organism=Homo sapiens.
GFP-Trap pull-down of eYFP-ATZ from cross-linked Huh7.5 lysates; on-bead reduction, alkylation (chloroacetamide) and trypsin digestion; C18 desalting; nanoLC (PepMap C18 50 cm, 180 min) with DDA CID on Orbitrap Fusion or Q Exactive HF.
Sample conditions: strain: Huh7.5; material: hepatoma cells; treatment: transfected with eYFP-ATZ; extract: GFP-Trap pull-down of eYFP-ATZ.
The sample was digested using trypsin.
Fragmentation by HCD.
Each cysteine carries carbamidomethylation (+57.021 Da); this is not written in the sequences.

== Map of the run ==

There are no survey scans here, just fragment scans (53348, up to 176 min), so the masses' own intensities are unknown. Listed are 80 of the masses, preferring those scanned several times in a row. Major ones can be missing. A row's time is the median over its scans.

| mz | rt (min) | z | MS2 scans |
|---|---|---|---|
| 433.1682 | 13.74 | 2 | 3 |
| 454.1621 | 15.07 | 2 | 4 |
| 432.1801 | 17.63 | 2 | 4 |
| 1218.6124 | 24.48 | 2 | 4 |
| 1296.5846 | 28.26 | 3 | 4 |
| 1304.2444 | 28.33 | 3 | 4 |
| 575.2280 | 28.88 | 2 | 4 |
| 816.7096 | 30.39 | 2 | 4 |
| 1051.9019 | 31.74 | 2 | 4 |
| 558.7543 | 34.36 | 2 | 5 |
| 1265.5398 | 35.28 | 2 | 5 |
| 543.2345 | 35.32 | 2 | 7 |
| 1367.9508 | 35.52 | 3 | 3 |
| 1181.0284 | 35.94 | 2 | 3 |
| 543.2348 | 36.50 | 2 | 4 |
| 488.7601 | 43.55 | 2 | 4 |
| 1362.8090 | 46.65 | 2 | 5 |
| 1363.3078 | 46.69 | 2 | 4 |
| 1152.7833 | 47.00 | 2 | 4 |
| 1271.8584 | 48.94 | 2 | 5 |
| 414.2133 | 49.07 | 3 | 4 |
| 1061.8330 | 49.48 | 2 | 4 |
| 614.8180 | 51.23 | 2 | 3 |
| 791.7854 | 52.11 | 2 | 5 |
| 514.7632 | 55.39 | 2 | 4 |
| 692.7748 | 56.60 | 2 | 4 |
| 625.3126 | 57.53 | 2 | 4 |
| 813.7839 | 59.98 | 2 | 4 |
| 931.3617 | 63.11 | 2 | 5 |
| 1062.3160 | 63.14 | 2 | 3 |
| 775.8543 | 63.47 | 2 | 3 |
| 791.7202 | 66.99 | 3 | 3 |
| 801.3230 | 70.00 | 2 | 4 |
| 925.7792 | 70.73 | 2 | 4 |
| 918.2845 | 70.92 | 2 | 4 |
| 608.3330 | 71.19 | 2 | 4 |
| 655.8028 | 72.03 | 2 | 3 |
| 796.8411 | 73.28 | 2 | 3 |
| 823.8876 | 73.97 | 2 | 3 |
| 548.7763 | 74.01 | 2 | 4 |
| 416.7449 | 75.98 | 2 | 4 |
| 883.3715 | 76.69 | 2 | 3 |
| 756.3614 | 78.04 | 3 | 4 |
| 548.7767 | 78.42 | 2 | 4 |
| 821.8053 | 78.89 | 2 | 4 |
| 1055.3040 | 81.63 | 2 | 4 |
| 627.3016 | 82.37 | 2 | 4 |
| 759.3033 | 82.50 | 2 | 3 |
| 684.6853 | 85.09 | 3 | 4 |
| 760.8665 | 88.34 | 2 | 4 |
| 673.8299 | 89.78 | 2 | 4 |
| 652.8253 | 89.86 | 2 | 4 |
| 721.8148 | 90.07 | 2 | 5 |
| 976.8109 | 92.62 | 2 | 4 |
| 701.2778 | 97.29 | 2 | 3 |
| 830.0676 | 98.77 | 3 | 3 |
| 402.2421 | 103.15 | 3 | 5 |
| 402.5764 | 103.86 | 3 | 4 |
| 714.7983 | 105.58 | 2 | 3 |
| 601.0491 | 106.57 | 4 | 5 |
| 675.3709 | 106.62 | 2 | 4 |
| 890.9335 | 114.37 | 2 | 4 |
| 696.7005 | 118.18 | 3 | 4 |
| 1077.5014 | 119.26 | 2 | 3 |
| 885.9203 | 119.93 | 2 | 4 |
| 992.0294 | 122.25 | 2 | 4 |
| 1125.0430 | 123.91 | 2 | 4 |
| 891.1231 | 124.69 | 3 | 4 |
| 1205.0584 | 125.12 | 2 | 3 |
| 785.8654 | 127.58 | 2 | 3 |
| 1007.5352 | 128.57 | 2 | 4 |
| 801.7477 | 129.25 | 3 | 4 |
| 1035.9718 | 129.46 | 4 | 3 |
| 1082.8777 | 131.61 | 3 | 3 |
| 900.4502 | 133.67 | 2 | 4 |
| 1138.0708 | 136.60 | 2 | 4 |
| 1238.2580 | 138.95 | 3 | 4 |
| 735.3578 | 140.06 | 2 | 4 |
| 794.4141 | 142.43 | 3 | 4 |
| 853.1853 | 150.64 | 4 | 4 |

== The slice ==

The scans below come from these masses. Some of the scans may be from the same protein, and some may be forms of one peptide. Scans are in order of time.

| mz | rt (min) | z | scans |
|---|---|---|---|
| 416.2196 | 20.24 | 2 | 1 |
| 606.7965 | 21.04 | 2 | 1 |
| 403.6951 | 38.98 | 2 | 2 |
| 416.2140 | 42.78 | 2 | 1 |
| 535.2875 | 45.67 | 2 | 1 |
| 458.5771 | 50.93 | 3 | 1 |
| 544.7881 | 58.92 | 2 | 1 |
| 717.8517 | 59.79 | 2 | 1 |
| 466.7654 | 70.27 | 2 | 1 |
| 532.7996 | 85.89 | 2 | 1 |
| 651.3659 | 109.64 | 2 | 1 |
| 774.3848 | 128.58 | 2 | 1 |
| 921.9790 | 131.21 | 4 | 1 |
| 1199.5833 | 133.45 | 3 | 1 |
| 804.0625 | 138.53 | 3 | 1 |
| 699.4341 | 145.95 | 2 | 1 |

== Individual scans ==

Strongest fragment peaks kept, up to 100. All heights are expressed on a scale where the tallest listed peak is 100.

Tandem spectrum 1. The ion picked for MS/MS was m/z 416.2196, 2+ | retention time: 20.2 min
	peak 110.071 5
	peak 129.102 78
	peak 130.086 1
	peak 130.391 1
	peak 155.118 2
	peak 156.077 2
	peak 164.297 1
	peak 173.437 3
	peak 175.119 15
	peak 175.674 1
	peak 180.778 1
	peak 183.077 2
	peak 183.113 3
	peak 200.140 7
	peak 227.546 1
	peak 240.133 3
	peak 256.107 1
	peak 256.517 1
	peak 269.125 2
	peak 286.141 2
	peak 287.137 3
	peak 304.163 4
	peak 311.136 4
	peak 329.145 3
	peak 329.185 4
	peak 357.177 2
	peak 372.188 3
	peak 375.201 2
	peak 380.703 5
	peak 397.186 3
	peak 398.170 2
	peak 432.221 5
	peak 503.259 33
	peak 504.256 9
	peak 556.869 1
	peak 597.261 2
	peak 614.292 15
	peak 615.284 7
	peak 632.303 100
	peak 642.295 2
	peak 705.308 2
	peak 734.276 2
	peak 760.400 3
Peptide candidates: {"AKEAQER": "99%"}
Protein: Leucine-rich repeat-containing protein 59 (LRRC59, Q96AG4)
Labelled peaks: y1 (175.119), b2-NH3 (183.113), b2 (200.140), y2-NH3 (287.137), y2 (304.163), int. EAQ-H2O (311.136), int. EAQ (329.145), b3 (329.185), y6-NH3²⁺ (372.188), y6²⁺ (380.703), y3 (432.221), y4 (503.259), y5-H2O (614.292), y5-NH3 (615.284), y5 (632.303), y6 (760.400)

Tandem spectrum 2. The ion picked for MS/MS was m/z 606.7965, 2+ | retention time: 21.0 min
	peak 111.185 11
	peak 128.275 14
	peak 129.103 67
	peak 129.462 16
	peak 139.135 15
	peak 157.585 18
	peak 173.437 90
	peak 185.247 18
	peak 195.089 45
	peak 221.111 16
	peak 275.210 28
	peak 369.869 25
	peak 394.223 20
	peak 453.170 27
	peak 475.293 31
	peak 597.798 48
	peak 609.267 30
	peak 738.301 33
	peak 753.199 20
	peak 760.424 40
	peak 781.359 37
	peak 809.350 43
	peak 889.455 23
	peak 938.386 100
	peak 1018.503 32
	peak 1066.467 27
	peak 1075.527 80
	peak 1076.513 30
Peptide candidates: {"HGEEGVEAEKK": "99%"}
Protein: Damage-control phosphatase ARMT1 (ARMT1, Q9H993)
Labelled peaks: y1-H2O (129.103), b2 (195.089), y2 (275.210), b4 (453.170), y4 (475.293), precursor-H2O²⁺ (597.798), b6 (609.267), b7 (738.301), y7 (760.424), b8 (809.350), y8 (889.455), b9 (938.386), y9 (1018.503), b10 (1066.467), y10 (1075.527)

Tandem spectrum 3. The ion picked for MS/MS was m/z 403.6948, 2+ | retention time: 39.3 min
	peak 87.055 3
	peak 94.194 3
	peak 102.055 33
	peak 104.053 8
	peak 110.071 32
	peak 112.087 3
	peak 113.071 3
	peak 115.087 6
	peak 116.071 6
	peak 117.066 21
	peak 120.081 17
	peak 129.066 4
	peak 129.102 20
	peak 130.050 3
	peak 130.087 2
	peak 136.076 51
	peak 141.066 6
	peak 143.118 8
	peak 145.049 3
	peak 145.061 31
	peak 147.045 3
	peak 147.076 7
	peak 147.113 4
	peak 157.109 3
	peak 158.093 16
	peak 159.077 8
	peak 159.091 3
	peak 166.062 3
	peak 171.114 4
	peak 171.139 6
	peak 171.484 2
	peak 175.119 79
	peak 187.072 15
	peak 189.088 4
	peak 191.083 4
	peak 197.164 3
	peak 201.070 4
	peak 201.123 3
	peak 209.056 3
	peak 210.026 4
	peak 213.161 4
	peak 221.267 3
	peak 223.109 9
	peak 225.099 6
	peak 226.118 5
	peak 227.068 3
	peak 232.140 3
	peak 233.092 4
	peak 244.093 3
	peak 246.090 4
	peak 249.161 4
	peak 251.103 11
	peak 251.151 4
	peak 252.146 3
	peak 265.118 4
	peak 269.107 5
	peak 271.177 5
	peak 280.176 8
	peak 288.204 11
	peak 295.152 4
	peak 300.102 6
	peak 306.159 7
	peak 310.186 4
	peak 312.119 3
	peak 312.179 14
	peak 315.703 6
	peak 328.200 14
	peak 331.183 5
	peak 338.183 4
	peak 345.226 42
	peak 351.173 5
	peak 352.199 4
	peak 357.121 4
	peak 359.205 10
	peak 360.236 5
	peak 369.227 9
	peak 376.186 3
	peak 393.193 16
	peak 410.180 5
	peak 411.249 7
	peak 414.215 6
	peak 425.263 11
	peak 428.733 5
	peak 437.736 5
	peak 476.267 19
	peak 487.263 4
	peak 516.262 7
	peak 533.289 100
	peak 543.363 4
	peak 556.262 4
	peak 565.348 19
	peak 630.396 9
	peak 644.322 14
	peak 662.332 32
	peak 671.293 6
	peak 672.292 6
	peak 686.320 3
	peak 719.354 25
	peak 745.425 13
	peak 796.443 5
Peptide candidates: {"SGEGMGIR": "99%"}
Protein: Pyruvate carboxylase, mitochondrial (PC, P11498)
Labelled peaks: imm. E (102.055), imm. M (104.053), imm. R-NH3 (112.087), a2 (117.066), int. GI-CO (143.118), b2 (145.061), y1-H2O (157.109), y1-NH3 (158.093), int. GE-CO (159.077), int. GI (171.114), y1 (175.119), int. GE (187.072), int. GEG (244.093), int. GMG (246.090), y2-NH3 (271.177), y2 (288.204), y3-NH3 (328.200), y3 (345.226), y7-H2O²⁺ (351.173), y4 (476.267), y5-NH3 (516.262), y5 (533.289), y6-H2O (644.322), y6 (662.332), y7 (719.354)

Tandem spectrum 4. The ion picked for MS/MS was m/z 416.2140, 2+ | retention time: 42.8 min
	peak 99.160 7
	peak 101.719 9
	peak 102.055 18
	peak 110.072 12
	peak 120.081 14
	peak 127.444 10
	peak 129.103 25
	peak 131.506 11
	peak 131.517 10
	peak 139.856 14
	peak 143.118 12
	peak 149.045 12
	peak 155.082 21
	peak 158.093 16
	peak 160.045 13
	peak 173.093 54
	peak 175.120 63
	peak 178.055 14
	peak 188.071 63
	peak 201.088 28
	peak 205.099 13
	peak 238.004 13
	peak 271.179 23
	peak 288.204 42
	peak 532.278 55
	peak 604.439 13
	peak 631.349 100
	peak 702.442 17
Peptide candidates: {"AEVDELR": "90%"}
Protein: E3 ubiquitin-protein ligase BRE1B (RNF40, O75150)
Labelled peaks: imm. E (102.055), y1-NH3 (158.093), a2 (173.093), y1 (175.120), b2 (201.088), y2-NH3 (271.179), y2 (288.204), y4 (532.278), y5 (631.349)

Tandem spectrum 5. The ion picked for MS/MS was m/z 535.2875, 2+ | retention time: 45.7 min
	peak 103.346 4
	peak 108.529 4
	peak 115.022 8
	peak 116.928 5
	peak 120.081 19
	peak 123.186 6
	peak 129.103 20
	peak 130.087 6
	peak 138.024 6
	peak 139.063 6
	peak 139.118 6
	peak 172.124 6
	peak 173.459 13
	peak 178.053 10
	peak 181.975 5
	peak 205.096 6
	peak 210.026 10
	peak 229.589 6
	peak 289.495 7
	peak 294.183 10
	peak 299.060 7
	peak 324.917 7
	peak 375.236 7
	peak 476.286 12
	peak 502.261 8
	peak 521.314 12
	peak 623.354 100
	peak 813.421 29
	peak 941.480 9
Peptide candidates: {"KQYEGGIFK": "99%"}
Protein: Uridine 5'-monophosphate synthase (UMPS, P11172)
Labelled peaks: imm. F (120.081), y1-H2O (129.103), y1-NH3 (130.087), y2 (294.183), y5 (521.314), y7 (813.421), y8 (941.480)

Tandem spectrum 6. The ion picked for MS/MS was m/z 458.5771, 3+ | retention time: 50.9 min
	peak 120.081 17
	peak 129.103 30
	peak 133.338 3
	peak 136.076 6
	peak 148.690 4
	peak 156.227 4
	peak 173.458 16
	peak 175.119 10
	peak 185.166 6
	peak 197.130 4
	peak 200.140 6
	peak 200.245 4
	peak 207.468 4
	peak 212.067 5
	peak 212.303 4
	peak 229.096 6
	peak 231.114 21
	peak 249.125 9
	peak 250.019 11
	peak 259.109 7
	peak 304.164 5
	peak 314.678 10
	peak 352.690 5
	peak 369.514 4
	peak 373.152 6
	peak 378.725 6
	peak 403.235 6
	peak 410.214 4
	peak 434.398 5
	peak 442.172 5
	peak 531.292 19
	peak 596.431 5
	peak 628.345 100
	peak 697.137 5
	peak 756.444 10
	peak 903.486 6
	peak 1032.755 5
Peptide candidates: {"EFNNIKPGAVER": "99%"}
Protein: APOBEC1 complementation factor (A1CF, Q9NQ94)
Labelled peaks: imm. F (120.081), y1 (175.119), int. NN (229.096), a2 (249.125), b2-H2O (259.109), y2 (304.164), y6²⁺ (314.678), b3-H2O (373.152), y7²⁺ (378.725), y3 (403.235), y5 (531.292), y6 (628.345), y7 (756.444)

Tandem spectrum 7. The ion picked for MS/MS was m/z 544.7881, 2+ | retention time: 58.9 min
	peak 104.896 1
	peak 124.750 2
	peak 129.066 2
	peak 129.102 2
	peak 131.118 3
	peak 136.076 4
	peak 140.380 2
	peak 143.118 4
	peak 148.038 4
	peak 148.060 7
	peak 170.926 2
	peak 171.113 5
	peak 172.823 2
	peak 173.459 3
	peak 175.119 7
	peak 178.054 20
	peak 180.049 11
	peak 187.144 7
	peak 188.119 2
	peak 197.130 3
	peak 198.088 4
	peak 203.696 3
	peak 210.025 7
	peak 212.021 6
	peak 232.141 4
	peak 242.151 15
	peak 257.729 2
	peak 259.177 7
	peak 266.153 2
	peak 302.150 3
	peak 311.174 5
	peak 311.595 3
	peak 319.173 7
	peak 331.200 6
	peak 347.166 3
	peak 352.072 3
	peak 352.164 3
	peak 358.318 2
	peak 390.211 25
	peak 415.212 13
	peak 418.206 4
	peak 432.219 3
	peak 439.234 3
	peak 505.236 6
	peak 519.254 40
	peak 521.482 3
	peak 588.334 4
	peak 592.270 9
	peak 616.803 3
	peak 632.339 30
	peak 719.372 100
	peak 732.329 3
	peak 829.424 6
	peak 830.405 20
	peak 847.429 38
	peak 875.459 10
Peptide candidates: {"AGLQSLEASGR": "99%"}
Protein: Target of Myb1 membrane trafficking protein (TOM1, O60784)
Labelled peaks: b2 (129.066), int. GL-CO (143.118), int. GL (171.113), y1 (175.119), y2 (232.141), b3 (242.151), y3-NH3 (302.150), y3 (319.173), y4 (390.211), y8-H2O²⁺ (415.212), b5-H2O (439.234), y5 (519.254), y6 (632.339), y7 (719.372), y8-H2O (829.424), y8-NH3 (830.405), y8 (847.429)

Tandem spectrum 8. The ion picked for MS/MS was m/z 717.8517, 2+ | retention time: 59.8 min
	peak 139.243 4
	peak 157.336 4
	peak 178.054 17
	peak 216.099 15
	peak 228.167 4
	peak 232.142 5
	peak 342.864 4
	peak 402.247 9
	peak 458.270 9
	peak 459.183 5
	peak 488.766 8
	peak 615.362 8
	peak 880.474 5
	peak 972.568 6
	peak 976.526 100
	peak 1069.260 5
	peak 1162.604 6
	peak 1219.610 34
Peptide candidates: {"SQGGEPTYNVAVGR": "90%"}
Protein: Isoform IIb of Profilin-2 (PFN2, P35080-2) (or a close relative)
Labelled peaks: b2 (216.099), y2 (232.142), y4 (402.247), b5 (459.183), y9²⁺ (488.766), y6 (615.362), y9 (976.526), y11 (1162.604), y12 (1219.610)

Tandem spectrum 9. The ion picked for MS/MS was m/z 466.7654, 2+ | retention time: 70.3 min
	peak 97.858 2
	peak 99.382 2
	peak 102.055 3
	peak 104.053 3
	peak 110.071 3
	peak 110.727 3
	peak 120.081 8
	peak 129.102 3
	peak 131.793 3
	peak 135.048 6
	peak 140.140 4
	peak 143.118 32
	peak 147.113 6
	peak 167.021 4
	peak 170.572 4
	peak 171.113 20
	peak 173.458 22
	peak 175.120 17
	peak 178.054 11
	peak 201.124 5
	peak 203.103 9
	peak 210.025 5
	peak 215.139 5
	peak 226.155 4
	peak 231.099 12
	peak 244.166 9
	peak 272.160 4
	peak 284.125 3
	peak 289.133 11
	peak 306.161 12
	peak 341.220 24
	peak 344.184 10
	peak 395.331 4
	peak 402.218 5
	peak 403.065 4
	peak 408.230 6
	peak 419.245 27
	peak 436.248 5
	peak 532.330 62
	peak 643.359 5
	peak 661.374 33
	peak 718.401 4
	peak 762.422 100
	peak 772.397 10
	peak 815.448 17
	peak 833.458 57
Peptide candidates: {"VATELIMR": "99%"}
Protein: Ras-related protein Rab-43 (RAB43, Q86YS6)
Labelled peaks: imm. E (102.055), imm. M (104.053), a2 (143.118), b2 (171.113), y1 (175.120), int. TE-CO (203.103), int. TE (231.099), a3 (244.166), b3 (272.160), y2-NH3 (289.133), y2 (306.161), int. TEL (344.184), y3-NH3 (402.218), y7-H2O²⁺ (408.230), y3 (419.245), y4 (532.330), y5-H2O (643.359), y5 (661.374), y6 (762.422), y7-H2O (815.448), y7 (833.458)

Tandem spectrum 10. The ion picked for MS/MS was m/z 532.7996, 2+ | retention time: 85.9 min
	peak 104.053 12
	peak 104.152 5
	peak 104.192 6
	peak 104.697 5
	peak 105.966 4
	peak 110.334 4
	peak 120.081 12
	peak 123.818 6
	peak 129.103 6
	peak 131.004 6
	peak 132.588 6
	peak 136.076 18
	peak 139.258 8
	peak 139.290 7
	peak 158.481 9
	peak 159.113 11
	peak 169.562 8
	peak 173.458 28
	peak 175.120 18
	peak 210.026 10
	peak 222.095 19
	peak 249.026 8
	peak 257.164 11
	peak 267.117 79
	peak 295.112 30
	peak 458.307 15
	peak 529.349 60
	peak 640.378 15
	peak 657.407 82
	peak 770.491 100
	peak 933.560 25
Peptide candidates: {"MYLQAAIVR": "99%"}
Protein: Cullin-2 (CUL2, Q13617)
Labelled peaks: imm. M (104.053), imm. Y (136.076), y1 (175.120), y2-NH3 (257.164), a2 (267.117), b2 (295.112), y4 (458.307), y5 (529.349), y6-NH3 (640.378), y6 (657.407), y7 (770.491), y8 (933.560)

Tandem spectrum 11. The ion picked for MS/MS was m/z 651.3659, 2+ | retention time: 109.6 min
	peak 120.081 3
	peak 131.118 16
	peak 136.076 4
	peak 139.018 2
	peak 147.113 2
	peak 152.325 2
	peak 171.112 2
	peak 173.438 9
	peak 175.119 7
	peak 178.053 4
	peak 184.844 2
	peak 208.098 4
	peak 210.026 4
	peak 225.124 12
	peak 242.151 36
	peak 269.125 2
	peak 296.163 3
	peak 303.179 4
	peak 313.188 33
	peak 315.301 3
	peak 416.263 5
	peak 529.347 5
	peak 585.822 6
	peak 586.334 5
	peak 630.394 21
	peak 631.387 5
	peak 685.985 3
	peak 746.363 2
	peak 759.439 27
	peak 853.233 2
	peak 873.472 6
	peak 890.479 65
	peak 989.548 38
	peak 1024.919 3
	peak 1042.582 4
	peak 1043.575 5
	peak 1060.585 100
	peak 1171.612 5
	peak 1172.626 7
Peptide candidates: {"LQAVMETLLQR": "99%"}
Protein: AT-rich interactive domain-containing protein 3A (ARID3A, Q99856)
Labelled peaks: int. AV (171.112), y1 (175.119), b2-NH3 (225.124), b2 (242.151), b3-NH3 (296.163), y2 (303.179), b3 (313.188), y3 (416.263), y4 (529.347), y10-H2O²⁺ (585.822), y5 (630.394), y6 (759.439), y7 (890.479), y8 (989.548), y9-H2O (1042.582), y9 (1060.585), y10-NH3 (1171.612), y10-NH3+i (1172.626)

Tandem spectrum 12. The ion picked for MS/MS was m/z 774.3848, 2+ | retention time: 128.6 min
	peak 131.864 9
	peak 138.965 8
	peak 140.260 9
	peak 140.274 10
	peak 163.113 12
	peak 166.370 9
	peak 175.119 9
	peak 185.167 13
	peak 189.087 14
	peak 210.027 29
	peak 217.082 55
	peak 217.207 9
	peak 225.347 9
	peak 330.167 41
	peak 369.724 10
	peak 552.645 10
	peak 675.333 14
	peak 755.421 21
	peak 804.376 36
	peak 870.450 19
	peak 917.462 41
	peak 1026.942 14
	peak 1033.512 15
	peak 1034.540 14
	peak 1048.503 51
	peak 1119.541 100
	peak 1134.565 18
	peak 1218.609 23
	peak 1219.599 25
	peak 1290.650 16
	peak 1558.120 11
Peptide candidates: {"SELVAMLEEEELR": "99%"}
Protein: ADP-ribosylation factor-like protein 1 (ARL1, P40616)
Labelled peaks: y1 (175.119), a2 (189.087), b2 (217.082), b3 (330.167), y5 (675.333), y6 (804.376), y7 (917.462), y8 (1048.503), y9 (1119.541), y10 (1218.609)

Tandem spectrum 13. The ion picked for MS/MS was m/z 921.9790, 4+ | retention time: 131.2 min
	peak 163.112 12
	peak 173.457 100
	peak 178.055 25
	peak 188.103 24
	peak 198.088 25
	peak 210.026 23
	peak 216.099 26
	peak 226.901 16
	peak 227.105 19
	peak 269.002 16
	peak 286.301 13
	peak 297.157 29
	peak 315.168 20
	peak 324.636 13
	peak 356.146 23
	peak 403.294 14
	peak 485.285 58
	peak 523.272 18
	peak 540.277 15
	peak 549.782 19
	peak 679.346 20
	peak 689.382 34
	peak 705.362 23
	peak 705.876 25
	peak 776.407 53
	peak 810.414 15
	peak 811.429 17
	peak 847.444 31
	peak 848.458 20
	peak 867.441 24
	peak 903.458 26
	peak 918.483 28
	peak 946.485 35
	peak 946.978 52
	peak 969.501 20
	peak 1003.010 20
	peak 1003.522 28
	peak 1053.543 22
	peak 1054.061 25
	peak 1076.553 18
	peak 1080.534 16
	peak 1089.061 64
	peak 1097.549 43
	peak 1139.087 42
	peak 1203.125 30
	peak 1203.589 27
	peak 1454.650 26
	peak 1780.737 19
Peptide candidates: {"QSKPVTTPEEIAQVATISANGDKEIGN[Deamidated]IISDAMKK": "40%", "QSKPVTTPEEIAQVATISAN[Deamidated]GDKEIGNIISDAMKK": "40%"}
Protein: 60 kDa heat shock protein, mitochondrial (HSPD1, P10809), if the peptide is right
Labelled peaks (top candidate): a2 (188.103), b2-H2O (198.088), b2 (216.099), int. PEE (356.146), b10-H2O²⁺ (540.277), y6 (679.346), b13²⁺ (705.362), y15²⁺ (810.414), y16²⁺ (867.441), y18²⁺ (946.485), y18²⁺+i (946.978), y19²⁺ (1003.010), y9-NH3 (1003.522), y20²⁺ (1053.543), b10-NH3 (1080.534), y21²⁺ (1089.061), b10 (1097.549)

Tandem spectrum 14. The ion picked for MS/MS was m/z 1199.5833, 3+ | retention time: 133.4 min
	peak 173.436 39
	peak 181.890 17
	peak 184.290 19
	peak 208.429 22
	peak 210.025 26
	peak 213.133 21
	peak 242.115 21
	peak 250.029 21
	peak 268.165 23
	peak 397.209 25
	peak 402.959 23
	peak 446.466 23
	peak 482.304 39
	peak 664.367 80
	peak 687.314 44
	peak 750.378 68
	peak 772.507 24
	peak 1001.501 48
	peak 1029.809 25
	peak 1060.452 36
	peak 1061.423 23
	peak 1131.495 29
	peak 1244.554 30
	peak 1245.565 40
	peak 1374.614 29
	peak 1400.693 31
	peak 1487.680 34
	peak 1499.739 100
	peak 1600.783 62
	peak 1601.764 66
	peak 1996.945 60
Peptide candidates: {"KLDDQ[Deamidated]SEDEALELEGPLITPGSGSIYSSPGLYSK": "55%"}
Protein: Fermitin family homolog 2 (FERMT2, Q96AC1), if the peptide is right
Labelled peaks: int. PGS (242.115), int. GPL (268.165), y3 (397.209), y6 (664.367), y15²⁺ (750.378), y9 (1001.501), b9 (1061.423), b11 (1245.565), b12 (1374.614), b13 (1487.680), y15 (1499.739), y16 (1600.783), b18 (1996.945)

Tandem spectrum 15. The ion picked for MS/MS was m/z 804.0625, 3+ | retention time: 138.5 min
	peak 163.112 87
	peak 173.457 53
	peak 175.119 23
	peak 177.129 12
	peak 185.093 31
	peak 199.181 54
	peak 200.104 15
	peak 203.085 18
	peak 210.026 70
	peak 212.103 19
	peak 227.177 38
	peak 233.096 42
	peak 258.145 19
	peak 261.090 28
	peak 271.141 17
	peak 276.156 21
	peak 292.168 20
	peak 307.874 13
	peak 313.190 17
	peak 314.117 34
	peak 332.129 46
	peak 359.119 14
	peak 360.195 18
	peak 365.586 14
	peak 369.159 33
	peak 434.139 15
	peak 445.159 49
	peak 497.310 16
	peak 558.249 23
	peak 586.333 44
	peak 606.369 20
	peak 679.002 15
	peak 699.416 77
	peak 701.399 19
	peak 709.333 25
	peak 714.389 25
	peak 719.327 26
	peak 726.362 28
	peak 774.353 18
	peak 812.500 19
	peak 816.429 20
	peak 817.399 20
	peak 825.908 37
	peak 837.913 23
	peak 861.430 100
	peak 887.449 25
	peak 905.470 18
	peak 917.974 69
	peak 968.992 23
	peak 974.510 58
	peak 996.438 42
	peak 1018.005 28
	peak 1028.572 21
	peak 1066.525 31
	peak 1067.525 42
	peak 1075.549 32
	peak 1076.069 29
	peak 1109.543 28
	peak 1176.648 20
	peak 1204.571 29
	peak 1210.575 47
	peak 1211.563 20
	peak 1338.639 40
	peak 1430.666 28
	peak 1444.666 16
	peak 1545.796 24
Peptide candidates: {"EMAMLIAQALQTINYGRDDEK": "99%"}
Protein: Inositol monophosphatase 2 (IMPA2, O14732)
Labelled peaks: int. LI-CO (199.181), int. AQ (200.104), int. MA (203.085), int. LI (227.177), a2 (233.096), y2-H2O (258.145), b2 (261.090), int. AQA (271.141), y2 (276.156), int. IAQ (313.190), b3-H2O (314.117), b3 (332.129), b4-H2O (445.159), b5-H2O (558.249), y6 (719.327), y12²⁺ (726.362), y14-NH3²⁺ (817.399), y14²⁺ (825.908), y15²⁺ (861.430), y16²⁺ (917.974), y17²⁺ (974.510), y8 (996.438), y19²⁺ (1075.549), y10 (1210.575), y11 (1338.639)

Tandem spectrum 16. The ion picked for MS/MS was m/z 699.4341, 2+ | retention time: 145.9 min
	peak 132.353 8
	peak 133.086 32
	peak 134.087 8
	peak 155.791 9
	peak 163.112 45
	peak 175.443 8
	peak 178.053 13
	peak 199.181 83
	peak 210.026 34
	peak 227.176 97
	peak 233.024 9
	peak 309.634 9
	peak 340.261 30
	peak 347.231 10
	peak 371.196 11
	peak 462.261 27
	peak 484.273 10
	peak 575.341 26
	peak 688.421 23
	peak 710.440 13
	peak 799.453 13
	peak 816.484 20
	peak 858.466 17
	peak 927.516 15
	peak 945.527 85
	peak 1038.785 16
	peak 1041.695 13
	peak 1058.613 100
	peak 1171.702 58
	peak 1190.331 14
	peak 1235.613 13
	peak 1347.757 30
Peptide candidates: {"LLILEQLLDSIK": "99%"}
Protein: HEAT repeat-containing protein 5A (HEATR5A, Q86XA9)
Labelled peaks: a2 (199.181), b2 (227.176), b3 (340.261), y3 (347.231), int. LEQ (371.196), y4 (462.261), y5 (575.341), y6 (688.421), b6 (710.440), y7-NH3 (799.453), y7 (816.484), y8-H2O (927.516), y8 (945.527), y9 (1058.613), y10 (1171.702)

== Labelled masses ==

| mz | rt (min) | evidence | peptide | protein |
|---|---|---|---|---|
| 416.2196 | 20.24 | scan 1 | AKEAQER | LRRC59 |
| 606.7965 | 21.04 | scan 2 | HGEEGVEAEKK | ARMT1 |
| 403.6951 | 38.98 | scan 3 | SGEGMGIR | PC |
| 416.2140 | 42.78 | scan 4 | AEVDELR | RNF40 |
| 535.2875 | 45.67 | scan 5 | KQYEGGIFK | UMPS |
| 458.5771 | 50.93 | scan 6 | EFNNIKPGAVER | A1CF |
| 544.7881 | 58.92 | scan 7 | AGLQSLEASGR | TOM1 |
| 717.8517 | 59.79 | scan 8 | SQGGEPTYNVAVGR | PFN2 (or a close relative) |
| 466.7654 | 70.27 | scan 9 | VATELIMR | RAB43 |
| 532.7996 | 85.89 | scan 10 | MYLQAAIVR | CUL2 |
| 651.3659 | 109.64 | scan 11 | LQAVMETLLQR | ARID3A |
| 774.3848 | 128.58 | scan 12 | SELVAMLEEEELR | ARL1 |
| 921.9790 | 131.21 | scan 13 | QSKPVTTPEEIAQVATISANGDKEIGN[Deamidated]IISDAMKK (only a guess) | HSPD1, if the peptide is right |
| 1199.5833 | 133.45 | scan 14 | KLDDQ[Deamidated]SEDEALELEGPLITPGSGSIYSSPGLYSK (uncertain) | FERMT2, if the peptide is right |
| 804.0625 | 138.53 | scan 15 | EMAMLIAQALQTINYGRDDEK | IMPA2 |
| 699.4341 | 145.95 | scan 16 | LLILEQLLDSIK | HEATR5A |